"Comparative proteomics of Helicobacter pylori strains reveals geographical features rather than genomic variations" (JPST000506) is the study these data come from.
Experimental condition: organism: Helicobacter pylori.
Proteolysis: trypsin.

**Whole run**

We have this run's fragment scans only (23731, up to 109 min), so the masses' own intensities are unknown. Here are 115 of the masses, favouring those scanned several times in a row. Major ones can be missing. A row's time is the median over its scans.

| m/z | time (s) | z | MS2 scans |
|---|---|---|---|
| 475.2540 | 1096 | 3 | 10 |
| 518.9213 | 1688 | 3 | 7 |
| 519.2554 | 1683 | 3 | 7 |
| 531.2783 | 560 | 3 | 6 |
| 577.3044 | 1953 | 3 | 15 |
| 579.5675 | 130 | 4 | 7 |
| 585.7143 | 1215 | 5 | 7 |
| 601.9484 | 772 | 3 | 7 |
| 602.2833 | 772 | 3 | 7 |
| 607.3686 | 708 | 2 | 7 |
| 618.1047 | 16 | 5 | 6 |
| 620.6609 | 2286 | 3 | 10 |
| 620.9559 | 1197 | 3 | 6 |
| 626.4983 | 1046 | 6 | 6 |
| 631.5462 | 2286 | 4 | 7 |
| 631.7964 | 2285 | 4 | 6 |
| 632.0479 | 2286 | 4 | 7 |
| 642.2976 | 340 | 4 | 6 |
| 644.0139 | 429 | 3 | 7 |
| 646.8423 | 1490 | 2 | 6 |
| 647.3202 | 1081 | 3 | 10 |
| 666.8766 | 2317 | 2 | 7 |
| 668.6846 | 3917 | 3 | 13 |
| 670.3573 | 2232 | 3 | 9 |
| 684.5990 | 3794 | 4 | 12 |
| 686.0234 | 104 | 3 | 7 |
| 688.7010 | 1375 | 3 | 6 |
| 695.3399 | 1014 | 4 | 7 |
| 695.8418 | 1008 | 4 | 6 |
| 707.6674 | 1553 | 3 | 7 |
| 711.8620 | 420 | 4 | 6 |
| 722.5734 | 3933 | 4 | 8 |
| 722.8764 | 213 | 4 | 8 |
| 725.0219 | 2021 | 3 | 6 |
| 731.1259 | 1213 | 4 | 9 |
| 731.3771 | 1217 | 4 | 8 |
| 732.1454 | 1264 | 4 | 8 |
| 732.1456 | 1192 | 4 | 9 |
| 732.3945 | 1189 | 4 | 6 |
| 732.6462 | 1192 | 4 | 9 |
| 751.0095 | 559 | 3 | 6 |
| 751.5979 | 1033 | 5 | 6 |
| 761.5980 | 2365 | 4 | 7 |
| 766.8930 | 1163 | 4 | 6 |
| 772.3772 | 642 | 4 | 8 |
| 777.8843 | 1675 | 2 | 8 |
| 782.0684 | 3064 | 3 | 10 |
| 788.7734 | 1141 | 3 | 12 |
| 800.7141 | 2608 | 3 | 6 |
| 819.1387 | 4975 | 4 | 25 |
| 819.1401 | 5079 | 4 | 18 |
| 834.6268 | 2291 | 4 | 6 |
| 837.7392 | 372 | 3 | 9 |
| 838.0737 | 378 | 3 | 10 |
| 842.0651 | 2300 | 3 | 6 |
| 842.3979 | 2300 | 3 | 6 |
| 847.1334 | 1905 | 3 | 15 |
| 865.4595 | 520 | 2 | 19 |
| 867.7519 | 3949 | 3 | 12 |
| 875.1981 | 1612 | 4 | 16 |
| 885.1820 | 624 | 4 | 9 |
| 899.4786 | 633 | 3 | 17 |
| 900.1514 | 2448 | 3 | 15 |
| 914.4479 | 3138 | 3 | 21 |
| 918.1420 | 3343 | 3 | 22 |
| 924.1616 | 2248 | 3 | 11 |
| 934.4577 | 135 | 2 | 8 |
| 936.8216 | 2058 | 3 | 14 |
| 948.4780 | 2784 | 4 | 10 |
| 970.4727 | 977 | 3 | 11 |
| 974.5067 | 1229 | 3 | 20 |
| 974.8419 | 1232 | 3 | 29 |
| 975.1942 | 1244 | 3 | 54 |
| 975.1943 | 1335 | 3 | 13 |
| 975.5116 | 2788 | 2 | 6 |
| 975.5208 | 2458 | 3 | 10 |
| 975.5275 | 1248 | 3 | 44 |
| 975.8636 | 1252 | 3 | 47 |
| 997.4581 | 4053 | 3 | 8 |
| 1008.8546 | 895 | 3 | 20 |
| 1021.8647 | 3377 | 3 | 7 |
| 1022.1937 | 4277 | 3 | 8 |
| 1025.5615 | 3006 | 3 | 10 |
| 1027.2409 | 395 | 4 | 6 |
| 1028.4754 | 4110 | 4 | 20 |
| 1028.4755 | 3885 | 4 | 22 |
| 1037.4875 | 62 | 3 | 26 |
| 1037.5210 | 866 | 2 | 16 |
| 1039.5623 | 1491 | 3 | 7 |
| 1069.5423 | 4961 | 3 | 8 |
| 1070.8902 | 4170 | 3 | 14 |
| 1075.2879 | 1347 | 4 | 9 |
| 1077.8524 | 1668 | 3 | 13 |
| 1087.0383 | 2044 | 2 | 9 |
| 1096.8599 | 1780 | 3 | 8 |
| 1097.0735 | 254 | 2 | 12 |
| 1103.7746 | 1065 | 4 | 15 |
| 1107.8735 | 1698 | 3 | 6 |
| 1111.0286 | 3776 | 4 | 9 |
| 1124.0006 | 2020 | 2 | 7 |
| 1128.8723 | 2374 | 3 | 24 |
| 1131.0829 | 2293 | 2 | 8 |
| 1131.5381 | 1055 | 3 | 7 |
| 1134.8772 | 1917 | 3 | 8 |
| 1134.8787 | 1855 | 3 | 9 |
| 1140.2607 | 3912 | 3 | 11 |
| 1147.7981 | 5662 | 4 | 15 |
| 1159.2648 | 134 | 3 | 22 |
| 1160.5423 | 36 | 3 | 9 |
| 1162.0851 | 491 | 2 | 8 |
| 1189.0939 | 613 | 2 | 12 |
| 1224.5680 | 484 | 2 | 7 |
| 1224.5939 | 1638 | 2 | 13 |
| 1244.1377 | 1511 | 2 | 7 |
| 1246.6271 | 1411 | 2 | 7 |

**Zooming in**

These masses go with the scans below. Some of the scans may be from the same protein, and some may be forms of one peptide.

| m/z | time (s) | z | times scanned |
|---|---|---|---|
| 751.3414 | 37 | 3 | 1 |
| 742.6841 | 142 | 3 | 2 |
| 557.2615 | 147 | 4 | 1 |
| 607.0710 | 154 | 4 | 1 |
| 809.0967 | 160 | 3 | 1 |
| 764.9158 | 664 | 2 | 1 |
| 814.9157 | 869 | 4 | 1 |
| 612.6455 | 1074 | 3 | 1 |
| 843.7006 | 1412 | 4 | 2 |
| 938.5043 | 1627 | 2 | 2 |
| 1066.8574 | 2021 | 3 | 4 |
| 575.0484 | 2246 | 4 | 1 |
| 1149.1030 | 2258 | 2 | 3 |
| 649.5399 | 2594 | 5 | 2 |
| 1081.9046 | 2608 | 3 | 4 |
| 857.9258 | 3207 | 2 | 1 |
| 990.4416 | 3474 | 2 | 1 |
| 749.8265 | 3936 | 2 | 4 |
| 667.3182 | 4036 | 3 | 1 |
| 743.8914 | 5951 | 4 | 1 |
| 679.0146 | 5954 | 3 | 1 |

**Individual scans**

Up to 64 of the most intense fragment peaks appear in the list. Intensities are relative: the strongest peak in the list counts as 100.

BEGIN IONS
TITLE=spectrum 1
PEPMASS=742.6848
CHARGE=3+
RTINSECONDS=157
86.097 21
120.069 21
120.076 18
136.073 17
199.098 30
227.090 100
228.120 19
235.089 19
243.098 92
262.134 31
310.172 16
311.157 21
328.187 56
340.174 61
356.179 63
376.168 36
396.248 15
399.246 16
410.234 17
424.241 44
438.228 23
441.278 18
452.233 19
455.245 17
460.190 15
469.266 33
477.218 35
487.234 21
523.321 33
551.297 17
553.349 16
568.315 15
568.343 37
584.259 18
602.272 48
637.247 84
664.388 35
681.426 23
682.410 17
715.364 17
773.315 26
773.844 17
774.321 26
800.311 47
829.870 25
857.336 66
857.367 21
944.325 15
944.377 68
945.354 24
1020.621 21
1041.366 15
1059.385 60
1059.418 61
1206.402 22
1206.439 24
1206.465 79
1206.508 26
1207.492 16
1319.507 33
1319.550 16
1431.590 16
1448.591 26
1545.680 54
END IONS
Annotation:
imm L/I: 86.097
imm Y: 136.073
b6: 568.343
b7: 681.426
y13++: 773.315
y6: 800.311
y14++: 829.870
y7: 857.336
y8: 944.377
b10: 1020.621
y9: 1059.418
y10: 1206.465
y11: 1319.550
y12-NH3: 1431.590
y12: 1448.591
Proposed peptides:
1. GANLIVLPELFDSGYC[Carbamidomethyl]TNDK, highly likely, 90%

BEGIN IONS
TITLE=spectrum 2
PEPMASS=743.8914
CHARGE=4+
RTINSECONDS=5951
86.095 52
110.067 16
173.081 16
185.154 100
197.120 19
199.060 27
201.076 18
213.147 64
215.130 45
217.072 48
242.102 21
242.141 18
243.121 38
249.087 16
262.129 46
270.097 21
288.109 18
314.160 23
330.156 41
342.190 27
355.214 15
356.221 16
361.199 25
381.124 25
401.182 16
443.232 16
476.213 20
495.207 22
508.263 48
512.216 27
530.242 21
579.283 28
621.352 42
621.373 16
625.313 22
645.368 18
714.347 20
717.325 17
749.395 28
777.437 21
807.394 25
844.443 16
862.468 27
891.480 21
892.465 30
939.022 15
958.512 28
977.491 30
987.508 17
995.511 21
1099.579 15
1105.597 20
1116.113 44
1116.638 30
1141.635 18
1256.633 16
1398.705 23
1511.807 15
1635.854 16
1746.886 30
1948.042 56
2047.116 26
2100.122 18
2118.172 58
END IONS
Annotation:
imm L/I: 86.095
b3: 356.221
y3: 361.199
y4: 508.263
y5: 621.352
b6-H2O: 625.313
y7: 777.437
y8: 891.480
y17-H2O++: 958.512
y10: 1141.635
y11: 1256.633
y14: 1635.854
y15-NH3: 1746.886
Proposed peptides:
1. ILEASELLAVAVQHEIDHLNGVLFVDK, about even, 40%
2. VLEASELLAVAIQHEIDHLNGVLFVDK, less likely, 20%
Different peptides fit this precursor.

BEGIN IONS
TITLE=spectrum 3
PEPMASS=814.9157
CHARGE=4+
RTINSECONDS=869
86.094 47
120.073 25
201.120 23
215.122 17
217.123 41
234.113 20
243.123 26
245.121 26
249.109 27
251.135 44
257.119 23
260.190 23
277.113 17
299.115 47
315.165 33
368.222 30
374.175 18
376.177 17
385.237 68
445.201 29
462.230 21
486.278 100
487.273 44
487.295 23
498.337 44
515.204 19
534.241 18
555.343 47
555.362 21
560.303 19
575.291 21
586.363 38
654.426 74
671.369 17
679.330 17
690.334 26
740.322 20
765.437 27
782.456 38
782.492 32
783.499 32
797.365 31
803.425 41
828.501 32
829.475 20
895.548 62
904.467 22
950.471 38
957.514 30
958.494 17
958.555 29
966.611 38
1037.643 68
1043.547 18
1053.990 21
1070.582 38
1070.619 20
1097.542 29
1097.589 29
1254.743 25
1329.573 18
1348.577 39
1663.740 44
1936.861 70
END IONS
Annotation:
imm L/I: 86.094
y3-NH3: 368.222
y4: 498.337
y5: 555.362
y6: 654.426
b12++: 740.322
y7: 782.492
y7 13C: 783.499
y9: 966.611
y10: 1037.643
b19++: 1053.990
b11: 1348.577
b14: 1663.740
b17: 1936.861
Proposed peptides:
1. LHQQLDDMHETMIASEGIGLAAIQVGLPLR, highly likely, 90%

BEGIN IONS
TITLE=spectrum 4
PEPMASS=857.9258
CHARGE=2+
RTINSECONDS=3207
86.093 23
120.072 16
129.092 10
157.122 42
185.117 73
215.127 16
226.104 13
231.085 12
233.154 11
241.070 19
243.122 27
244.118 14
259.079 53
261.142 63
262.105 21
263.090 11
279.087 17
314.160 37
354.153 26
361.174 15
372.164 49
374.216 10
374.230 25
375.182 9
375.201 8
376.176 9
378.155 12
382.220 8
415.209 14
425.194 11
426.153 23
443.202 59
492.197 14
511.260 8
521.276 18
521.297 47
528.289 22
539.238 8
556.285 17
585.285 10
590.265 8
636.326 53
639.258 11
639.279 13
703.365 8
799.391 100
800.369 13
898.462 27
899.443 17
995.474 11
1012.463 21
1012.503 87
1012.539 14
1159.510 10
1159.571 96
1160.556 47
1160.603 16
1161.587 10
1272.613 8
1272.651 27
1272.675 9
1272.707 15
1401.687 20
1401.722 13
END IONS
Annotation:
int(LFN): 375.201
b4-H2O: 425.194
y4: 521.297
b5: 556.285
y5: 636.326
b6: 703.365
y6: 799.391
b7-NH3: 800.369
y7: 898.462
b8-NH3: 899.443
y8-NH3: 995.474
y8: 1012.503
y9: 1159.571
y10: 1272.651
y11: 1401.687
Proposed peptides:
1. ALEELFNVYDFLNK, almost certain, 99%

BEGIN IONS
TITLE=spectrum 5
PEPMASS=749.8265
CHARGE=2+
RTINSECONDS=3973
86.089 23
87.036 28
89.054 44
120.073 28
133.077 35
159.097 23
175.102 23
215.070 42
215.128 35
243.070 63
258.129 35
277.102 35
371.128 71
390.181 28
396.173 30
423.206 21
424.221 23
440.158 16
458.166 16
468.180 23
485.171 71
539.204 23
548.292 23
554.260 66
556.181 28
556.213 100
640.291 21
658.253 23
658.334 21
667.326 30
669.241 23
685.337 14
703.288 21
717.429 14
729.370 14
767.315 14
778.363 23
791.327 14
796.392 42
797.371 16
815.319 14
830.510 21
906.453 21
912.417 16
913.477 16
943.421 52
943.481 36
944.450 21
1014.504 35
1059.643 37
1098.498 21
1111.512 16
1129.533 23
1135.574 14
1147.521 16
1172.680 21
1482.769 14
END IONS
Annotation:
y6-NH3++: 390.181
y4: 554.260
b5: 556.213
b6: 703.288
y6: 796.392
b7-NH3: 815.319
y8: 1014.504
y9: 1111.512
Proposed peptides:
1. C[Carbamidomethyl]VQN[Ammonia-loss]AFEIMFEK, less likely, 35%

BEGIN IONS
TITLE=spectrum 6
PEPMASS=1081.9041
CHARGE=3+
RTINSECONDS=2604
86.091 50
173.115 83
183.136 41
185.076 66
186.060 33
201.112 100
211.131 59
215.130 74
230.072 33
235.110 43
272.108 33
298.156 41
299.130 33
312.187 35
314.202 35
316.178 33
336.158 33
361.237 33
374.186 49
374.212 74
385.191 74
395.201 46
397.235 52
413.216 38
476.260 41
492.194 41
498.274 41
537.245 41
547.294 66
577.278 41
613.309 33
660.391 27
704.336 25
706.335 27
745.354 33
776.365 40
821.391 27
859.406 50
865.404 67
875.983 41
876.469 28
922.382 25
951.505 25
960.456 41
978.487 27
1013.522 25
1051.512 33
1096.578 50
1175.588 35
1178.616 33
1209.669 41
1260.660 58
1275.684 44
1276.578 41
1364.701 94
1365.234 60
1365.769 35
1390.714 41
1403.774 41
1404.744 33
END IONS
Annotation:
b3: 314.202
y6: 660.391
y16++: 875.983
y20++: 1096.578
y11: 1209.669
y24++: 1364.701
y13: 1403.774
Proposed peptides:
1. SLITTPIYYVNDIPHIGHAYTTLIADTLK, highly likely, 90%

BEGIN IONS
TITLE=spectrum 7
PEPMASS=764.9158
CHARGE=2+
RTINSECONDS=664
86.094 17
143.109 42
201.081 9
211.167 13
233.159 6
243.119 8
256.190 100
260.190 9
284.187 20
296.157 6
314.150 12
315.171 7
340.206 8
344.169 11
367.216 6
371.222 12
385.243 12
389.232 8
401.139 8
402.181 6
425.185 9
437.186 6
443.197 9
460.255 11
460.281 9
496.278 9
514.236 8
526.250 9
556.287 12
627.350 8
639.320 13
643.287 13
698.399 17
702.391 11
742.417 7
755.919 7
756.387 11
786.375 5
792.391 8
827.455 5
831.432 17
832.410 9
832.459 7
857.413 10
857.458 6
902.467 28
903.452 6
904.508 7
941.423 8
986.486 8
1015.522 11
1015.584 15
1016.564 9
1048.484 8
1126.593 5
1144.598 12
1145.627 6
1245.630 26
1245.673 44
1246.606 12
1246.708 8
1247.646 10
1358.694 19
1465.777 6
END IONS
Annotation:
imm L/I: 86.094
y2: 260.190
y3-H2O: 371.222
b3: 385.243
y3: 389.232
y4: 460.281
b4-H2O: 496.278
b6: 698.399
y6: 702.391
prec-H2O++: 755.919
b7: 827.455
y7: 831.432
y8: 902.467
y9: 1015.584
y10-H2O: 1126.593
y10: 1144.598
y11: 1245.673
Proposed peptides:
1. [Carbamidomethyl]-LLTELAELEAEIK, less likely, 35%
2. [Carbamidomethyl]-LLTELAEIEAEIK, less likely, 35%
Mass alone cannot separate the I and L versions.

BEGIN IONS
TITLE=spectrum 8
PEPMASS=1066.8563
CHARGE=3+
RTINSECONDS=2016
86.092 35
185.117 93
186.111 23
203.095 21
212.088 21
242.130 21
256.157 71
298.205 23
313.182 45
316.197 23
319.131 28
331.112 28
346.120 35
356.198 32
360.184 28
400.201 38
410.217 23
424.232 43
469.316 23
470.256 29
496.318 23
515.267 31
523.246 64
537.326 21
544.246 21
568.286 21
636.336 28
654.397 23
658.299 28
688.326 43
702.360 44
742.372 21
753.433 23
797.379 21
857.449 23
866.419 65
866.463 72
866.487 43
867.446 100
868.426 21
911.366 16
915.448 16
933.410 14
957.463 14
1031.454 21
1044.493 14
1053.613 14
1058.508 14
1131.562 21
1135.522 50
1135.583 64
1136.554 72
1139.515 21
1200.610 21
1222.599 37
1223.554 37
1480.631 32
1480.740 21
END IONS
Annotation: no ion series assigned
Proposed peptides: unidentified

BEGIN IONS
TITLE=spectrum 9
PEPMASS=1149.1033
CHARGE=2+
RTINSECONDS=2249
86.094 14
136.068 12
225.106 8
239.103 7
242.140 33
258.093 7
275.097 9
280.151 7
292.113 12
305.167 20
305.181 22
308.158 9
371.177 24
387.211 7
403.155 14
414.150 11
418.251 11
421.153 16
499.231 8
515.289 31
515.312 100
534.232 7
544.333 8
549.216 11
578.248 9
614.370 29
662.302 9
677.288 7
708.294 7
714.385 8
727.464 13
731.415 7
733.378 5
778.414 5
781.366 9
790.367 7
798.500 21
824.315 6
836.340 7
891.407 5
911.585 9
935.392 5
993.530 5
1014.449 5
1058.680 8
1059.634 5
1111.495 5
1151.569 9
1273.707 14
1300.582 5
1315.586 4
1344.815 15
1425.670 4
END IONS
Annotation:
imm L/I: 86.094
y3: 305.181
y5: 515.312
y6: 614.370
b5: 662.302
y7: 727.464
b6: 790.367
y8: 798.500
y9: 911.585
b9: 1111.495
Proposed peptides:
1. LQEYQQYASQFLALVPLSAK, almost certain, 99%

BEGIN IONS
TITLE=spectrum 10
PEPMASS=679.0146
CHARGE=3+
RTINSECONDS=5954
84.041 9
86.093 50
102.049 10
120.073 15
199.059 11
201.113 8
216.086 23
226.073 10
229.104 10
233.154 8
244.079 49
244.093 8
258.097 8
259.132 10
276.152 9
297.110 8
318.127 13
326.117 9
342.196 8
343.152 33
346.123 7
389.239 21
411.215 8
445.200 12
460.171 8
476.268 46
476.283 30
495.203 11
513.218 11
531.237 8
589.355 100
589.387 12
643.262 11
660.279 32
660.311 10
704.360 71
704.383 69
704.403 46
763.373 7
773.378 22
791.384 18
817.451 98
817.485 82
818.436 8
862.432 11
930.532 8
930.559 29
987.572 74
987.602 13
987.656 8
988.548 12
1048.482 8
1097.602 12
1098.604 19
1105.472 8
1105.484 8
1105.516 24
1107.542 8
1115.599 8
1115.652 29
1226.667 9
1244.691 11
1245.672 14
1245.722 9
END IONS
Annotation:
imm L/I: 86.093
b2: 244.093
y4: 476.283
b5: 531.237
b6-H2O: 660.311
y6: 704.403
b7-H2O: 773.378
b7: 791.384
y7: 817.485
y8: 930.559
y9: 987.572
b9: 1048.482
y10-NH3: 1098.604
b10: 1105.516
y10: 1115.652
y11-H2O: 1226.667
y11: 1244.691
Proposed peptides:
1. NEVTSFIEQGLLDLSITR, almost certain, 99%

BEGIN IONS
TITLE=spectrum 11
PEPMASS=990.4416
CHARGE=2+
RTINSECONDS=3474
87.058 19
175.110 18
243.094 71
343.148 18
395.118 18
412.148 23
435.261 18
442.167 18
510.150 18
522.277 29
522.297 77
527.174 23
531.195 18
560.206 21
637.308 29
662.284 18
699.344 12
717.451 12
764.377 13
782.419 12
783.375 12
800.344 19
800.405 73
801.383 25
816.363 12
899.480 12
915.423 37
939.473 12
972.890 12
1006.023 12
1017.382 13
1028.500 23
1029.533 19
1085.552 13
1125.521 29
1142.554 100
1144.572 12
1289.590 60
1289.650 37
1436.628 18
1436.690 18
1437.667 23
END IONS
Annotation:
y4: 522.297
y6-NH3: 783.375
y6: 800.405
y7: 915.423
y8: 1028.500
y9-NH3: 1125.521
y9: 1142.554
y11: 1436.690
Proposed peptides:
1. NQWDFFNLDYDSFIR, highly likely, 90%

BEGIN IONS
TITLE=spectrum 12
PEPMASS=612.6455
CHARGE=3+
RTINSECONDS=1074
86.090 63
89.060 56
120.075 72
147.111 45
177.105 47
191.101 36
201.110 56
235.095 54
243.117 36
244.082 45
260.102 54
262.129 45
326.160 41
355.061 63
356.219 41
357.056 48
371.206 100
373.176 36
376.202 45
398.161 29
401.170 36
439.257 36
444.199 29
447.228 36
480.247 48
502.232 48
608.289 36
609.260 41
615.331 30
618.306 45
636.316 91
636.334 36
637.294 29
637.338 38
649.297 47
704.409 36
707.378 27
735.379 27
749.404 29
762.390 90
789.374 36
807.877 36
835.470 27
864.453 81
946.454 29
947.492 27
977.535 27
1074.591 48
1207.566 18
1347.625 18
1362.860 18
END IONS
Annotation:
y1: 147.111
b2: 260.102
b4: 502.232
y6: 636.334
b6: 762.390
y8: 864.453
y9: 977.535
y10: 1074.591
Proposed peptides:
1. MQLELFPIDLPYASAK, highly likely, 90%

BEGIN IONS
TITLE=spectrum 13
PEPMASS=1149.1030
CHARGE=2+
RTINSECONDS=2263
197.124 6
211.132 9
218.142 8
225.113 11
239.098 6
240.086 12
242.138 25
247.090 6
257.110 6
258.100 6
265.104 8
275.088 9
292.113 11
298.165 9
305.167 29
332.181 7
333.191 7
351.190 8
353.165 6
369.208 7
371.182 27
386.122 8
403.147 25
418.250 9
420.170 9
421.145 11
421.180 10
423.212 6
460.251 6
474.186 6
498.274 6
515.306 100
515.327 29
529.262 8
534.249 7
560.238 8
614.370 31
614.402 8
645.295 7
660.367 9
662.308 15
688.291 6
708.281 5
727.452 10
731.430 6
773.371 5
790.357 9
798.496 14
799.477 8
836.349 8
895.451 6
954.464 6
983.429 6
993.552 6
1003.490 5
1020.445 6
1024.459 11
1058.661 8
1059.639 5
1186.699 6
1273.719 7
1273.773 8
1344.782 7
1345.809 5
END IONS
The same precursor as scan 9 and at about the same time. Recurring here: scan 9's b5, b6, y6, y7 and y8.
Annotation:
b3: 371.182
y5: 515.327
b4: 534.249
y6: 614.370
b5-NH3: 645.295
b5: 662.308
y7: 727.452
b6: 790.357
y8: 798.496
b8: 1024.459
y10: 1058.661
y11: 1186.699
y12: 1273.773
y13: 1344.782
Proposed peptides:
1. LQEYQQYASQFLALVPLSAK, highly likely, 90%

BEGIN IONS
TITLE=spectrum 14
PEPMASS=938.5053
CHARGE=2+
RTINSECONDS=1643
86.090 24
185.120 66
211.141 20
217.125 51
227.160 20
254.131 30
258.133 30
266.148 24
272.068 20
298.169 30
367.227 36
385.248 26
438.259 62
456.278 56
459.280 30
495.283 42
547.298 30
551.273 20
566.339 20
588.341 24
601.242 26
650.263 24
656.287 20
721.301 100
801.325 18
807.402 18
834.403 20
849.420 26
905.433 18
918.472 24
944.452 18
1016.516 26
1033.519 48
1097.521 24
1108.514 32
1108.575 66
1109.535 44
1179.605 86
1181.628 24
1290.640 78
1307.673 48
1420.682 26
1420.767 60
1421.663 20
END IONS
Annotation:
int(LASL): 385.248
b5: 456.278
y5: 588.341
y9: 1108.575
y10: 1179.605
y11-NH3: 1290.640
y11: 1307.673
y12: 1420.767
Proposed peptides:
1. ALASLLQAPFFEEALQK, about even, 45%
2. ALASLIQAPFFEEALQK, about even, 45%
Mass alone cannot separate the I and L versions.

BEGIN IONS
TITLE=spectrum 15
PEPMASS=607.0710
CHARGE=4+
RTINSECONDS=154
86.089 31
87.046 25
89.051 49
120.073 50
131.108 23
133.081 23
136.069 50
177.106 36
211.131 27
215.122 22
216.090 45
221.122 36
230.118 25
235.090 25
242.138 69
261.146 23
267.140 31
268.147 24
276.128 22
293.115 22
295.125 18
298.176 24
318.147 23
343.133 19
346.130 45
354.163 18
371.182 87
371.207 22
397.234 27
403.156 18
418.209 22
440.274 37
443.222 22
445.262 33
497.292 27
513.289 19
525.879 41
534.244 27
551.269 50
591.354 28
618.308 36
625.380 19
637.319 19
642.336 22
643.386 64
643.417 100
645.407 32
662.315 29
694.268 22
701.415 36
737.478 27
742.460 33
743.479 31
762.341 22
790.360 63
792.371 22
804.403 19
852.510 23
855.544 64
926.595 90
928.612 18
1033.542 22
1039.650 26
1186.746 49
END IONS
Compared with scan 9, this peptide measures about 128.06 Da heavier. Shared peaks include that scan's b5 and b6. Shifted by that mass: that scan's y7 to 855.544 (y8 here).
Annotation:
b3-NH3: 354.163
b3: 371.182
b4: 534.244
y6: 643.417
b5: 662.315
y13++: 701.415
b6: 790.360
y8: 855.544
y9: 926.595
y11: 1186.746
Proposed peptides:
1. LQEYQQYASQFLALVPLSAKK, highly likely, 90%

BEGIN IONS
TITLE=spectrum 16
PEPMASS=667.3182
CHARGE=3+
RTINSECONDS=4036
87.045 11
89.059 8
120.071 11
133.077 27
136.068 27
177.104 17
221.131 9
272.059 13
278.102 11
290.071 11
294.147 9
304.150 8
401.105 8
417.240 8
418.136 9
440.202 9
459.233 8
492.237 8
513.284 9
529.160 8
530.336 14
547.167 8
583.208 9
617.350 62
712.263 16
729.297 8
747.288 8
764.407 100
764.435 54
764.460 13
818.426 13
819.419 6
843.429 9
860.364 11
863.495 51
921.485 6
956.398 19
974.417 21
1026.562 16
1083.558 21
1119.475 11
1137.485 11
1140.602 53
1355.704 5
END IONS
Annotation:
b3-H2O: 401.105
y3: 417.240
int(C[Carbamidomethyl]EQ): 418.136
y4: 530.336
y5: 617.350
b6-H2O: 729.297
b6: 747.288
y6: 764.435
y7: 863.495
b9-H2O: 956.398
b9: 974.417
y8: 1026.562
b10-H2O: 1119.475
b10: 1137.485
y10: 1140.602
Proposed peptides:
1. EC[Carbamidomethyl]EQVTLGGYVFSLLER, almost certain, 99%

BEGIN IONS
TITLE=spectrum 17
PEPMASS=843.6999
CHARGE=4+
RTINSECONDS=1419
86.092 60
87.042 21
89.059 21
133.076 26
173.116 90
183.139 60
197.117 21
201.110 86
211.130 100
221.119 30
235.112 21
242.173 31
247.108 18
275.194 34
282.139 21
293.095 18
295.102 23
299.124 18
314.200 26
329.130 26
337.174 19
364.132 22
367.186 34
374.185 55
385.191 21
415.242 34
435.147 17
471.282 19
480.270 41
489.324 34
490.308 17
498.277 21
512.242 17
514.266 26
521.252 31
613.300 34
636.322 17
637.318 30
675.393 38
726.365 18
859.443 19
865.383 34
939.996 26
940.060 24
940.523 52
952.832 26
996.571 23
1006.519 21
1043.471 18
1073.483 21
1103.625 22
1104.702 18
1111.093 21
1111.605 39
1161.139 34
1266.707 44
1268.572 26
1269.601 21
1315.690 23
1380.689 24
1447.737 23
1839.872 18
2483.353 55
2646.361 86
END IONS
Annotation:
b3: 314.200
y4: 489.324
b5-H2O: 498.277
y6: 675.393
y17++: 939.996
y25+++: 952.832
y18++: 996.571
y20++: 1111.093
y11: 1266.707
b12: 1380.689
y22: 2483.353
y23: 2646.361
Proposed peptides:
1. SLITTPIYYVNDIPHIGHAYTTLIADTLKK, about even, 60%

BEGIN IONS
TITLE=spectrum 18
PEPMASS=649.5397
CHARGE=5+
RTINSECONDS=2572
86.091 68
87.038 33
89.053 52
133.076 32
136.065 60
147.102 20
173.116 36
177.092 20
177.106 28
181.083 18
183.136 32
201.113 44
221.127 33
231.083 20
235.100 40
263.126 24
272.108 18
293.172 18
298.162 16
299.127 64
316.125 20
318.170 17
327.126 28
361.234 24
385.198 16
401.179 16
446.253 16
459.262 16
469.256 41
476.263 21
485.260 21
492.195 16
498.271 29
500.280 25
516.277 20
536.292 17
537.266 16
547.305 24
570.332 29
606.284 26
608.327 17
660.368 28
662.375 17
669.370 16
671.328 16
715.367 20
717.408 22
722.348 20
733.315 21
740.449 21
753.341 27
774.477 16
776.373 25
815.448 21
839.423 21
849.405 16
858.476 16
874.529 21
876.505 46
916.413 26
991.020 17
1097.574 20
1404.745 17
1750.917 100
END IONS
Annotation:
y4: 476.263
y5: 547.305
y18+++: 660.368
y8: 874.529
y16: 1750.917
Proposed peptides:
1. SLITTPIYYVNDIPHIGHAYTTLIADTLK, about even, 60%

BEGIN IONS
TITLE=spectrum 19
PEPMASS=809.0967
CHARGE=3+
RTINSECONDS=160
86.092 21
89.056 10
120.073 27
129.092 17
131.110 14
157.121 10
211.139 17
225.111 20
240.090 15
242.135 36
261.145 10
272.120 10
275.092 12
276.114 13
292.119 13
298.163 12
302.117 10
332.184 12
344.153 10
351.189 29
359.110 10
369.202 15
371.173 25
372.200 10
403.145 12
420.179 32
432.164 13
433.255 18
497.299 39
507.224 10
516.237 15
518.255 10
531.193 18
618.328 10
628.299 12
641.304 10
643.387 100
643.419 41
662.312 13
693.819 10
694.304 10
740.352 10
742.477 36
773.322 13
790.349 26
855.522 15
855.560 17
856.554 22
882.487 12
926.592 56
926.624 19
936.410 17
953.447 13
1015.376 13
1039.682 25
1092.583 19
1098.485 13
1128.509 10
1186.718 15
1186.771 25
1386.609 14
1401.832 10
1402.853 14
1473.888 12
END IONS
The same neutral mass as scan 15, in a different charge state and at about the same time. The peaks in common include that scan's b5, y6, y8, y9 and y11.
Annotation:
b4-H2O: 516.237
y6: 643.419
b5: 662.312
y7: 742.477
y8: 855.560
y16++: 882.487
y9: 926.592
b7-NH3: 936.410
b7: 953.447
y10: 1039.682
y19++: 1092.583
y11: 1186.771
b11: 1386.609
y13: 1401.832
Proposed peptides:
1. LQEYQQYASQFLALVPLSAKK, almost certain, 99%

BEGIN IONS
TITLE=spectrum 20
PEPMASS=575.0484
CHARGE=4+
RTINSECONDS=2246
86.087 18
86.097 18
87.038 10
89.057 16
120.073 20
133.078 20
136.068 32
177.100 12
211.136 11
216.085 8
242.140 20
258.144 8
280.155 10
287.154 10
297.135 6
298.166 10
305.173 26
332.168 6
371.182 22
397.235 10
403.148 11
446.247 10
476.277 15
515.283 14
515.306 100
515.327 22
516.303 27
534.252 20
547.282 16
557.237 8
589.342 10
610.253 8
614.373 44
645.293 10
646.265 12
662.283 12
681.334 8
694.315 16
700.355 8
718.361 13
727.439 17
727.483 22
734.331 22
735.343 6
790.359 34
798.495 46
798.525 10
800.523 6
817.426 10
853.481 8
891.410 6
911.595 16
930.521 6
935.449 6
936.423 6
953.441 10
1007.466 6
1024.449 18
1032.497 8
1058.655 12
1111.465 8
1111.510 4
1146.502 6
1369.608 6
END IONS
The same neutral mass as scan 13, at another charge and at about the same time. The peaks in common include scan 13's b4, b6, y5, y8 and y10.
Annotation:
imm L/I: 86.097
y5: 515.327
b4: 534.252
b5-NH3: 645.293
y7: 727.483
b6: 790.359
y8: 798.495
y9: 911.595
b7-NH3: 936.423
b7: 953.441
b8-NH3: 1007.466
y10: 1058.655
b9: 1111.510
b11-NH3: 1369.608
Proposed peptides:
1. LQEYQQYASQFLALVPLSAK, highly likely, 90%

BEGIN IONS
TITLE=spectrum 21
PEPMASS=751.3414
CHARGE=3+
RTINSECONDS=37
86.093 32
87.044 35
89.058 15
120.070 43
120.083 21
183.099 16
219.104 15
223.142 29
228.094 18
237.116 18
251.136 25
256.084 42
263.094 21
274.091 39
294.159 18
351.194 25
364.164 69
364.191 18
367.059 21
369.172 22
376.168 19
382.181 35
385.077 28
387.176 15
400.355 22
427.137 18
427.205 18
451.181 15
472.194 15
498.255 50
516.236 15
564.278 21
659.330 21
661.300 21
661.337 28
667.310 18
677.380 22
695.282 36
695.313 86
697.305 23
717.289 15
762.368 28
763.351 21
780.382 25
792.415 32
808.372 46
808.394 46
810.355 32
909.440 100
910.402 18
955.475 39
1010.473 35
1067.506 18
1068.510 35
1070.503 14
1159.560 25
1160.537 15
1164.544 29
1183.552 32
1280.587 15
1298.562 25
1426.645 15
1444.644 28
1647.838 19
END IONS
Annotation:
imm L/I: 86.093
imm F: 120.083
y3: 351.194
b3: 382.181
y5: 661.337
b6: 695.313
y6: 762.368
b7: 808.394
y7: 909.440
b8: 955.475
y8: 1010.473
y9: 1067.506
b9: 1070.503
y10-H2O: 1164.544
y12-H2O: 1426.645
y12: 1444.644
Proposed peptides:
1. HIMPSEIFDDGTFTYFGFK, highly likely, 90%

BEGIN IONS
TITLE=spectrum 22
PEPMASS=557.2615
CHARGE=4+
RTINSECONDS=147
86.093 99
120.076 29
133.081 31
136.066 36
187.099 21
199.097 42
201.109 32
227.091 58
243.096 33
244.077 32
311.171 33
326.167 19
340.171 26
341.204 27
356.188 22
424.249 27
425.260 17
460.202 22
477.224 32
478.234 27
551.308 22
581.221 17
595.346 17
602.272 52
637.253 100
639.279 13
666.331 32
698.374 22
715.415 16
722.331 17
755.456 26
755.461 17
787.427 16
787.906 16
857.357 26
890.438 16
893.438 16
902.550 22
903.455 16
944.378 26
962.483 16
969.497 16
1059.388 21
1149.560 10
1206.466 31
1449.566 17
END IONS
Annotation:
imm L/I: 86.093
imm F: 120.076
b4: 356.188
y4-NH3: 460.202
y4: 477.224
b6-NH3: 551.308
int(PELFD): 602.272
y5: 637.253
y8: 944.378
y9: 1059.388
y10: 1206.466
Proposed peptides:
1. GANLIVLPELFDSGYC[Carbamidomethyl]TNDK, highly likely, 90%

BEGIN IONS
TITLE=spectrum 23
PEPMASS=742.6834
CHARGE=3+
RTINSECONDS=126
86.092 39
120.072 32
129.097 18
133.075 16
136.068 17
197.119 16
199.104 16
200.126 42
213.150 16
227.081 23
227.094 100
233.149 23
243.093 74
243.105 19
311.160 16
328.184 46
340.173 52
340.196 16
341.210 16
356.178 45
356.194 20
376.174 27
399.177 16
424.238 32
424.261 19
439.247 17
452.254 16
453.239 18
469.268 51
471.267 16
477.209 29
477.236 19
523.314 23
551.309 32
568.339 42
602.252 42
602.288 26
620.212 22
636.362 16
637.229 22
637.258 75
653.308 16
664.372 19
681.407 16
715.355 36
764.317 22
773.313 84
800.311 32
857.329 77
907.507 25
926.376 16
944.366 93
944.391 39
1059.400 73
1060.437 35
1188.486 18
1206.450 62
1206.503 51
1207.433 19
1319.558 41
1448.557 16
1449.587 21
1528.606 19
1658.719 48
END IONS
The same precursor as scan 1. Recurring here: that scan's b6, y6, y7, y8, y9, y10, y11 and y13++.
Annotation:
b3: 243.105
b4: 356.194
y3: 376.174
int(VLPE): 439.247
b5-NH3: 452.254
b5: 469.268
y4: 477.236
b6-NH3: 551.309
b6: 568.339
y5: 637.258
y13-H2O++: 764.317
y13++: 773.313
y6: 800.311
y7: 857.329
b9: 907.507
y8-H2O: 926.376
y8: 944.366
y9: 1059.400
y10: 1206.450
y11: 1319.558
y12: 1448.557
y13-NH3: 1528.606
y14: 1658.719
Proposed peptides:
1. GANLIVLPELFDSGYC[Carbamidomethyl]TNDK, almost certain, 99%

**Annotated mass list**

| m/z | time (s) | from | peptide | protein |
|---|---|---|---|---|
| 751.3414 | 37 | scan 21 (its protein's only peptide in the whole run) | HIMPSEIFDDGTFTYFGFK | Sodium:calcium antiporter (A0AB36S3F7) (rests on one peptide) |
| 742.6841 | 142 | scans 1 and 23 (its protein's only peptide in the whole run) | GANLIVLPELFDSGYC[Carbamidomethyl]TNDK | Carbon-nitrogen hydrolase family protein (A0A438ZPH8) (rests on one peptide) |
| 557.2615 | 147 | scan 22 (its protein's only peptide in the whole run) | GANLIVLPELFDSGYC[Carbamidomethyl]TNDK | Carbon-nitrogen hydrolase family protein (A0A438ZPH8) (rests on one peptide) |
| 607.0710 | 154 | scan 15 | LQEYQQYASQFLALVPLSAKK | era |
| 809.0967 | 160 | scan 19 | LQEYQQYASQFLALVPLSAKK | era |
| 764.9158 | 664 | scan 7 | [Carbamidomethyl]-LLTELAELEAEIK (only a guess) | Ribbon-helix-helix protein, CopG family (A0A1V3A560), if the peptide is right |
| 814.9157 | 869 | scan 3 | LHQQLDDMHETMIASEGIGLAAIQVGLPLR | def |
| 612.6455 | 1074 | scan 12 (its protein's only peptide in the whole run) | MQLELFPIDLPYASAK | Alpha-1,2-fucosyltransferase long form (Q9X436) (rests on one peptide) |
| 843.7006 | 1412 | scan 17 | SLITTPIYYVNDIPHIGHAYTTLIADTLKK (uncertain) | metG, if the peptide is right |
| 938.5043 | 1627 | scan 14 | ALASLLQAPFFEEALQK (I or L uncertain) | rsmA |
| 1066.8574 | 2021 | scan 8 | no label | - |
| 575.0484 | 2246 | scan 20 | LQEYQQYASQFLALVPLSAK | era |
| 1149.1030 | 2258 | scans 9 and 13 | LQEYQQYASQFLALVPLSAK | era |
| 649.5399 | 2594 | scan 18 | SLITTPIYYVNDIPHIGHAYTTLIADTLK (uncertain) | metG, if the peptide is right |
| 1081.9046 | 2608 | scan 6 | SLITTPIYYVNDIPHIGHAYTTLIADTLK | metG |
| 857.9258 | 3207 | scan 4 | ALEELFNVYDFLNK | metG |
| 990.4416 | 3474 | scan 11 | NQWDFFNLDYDSFIR | a variant or close relative of metG |
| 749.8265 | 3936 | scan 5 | C[Carbamidomethyl]VQN[Ammonia-loss]AFEIMFEK (only a guess) | metG, if the peptide is right |
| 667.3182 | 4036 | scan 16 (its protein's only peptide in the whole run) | EC[Carbamidomethyl]EQVTLGGYVFSLLER | HlyC/CorC family transporter (A0A7Z6SQH6) (rests on one peptide) |
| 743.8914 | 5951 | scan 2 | ILEASELLAVAVQHEIDHLNGVLFVDK (only a guess) | - |
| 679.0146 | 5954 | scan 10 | NEVTSFIEQGLLDLSITR | metG |

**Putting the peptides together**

- Scans 4, 6, 10 and 11: 4 peptides of Methionine--tRNA ligase (metG, P56127) or of its close relatives. Scans 5, 17 and 18 may belong here too.
- Scans 9, 13, 15, 19 and 20: 2 peptides of GTPase Era (era, A0A7K1P1T8). These scans cover residues 137-157 of its 302 residues.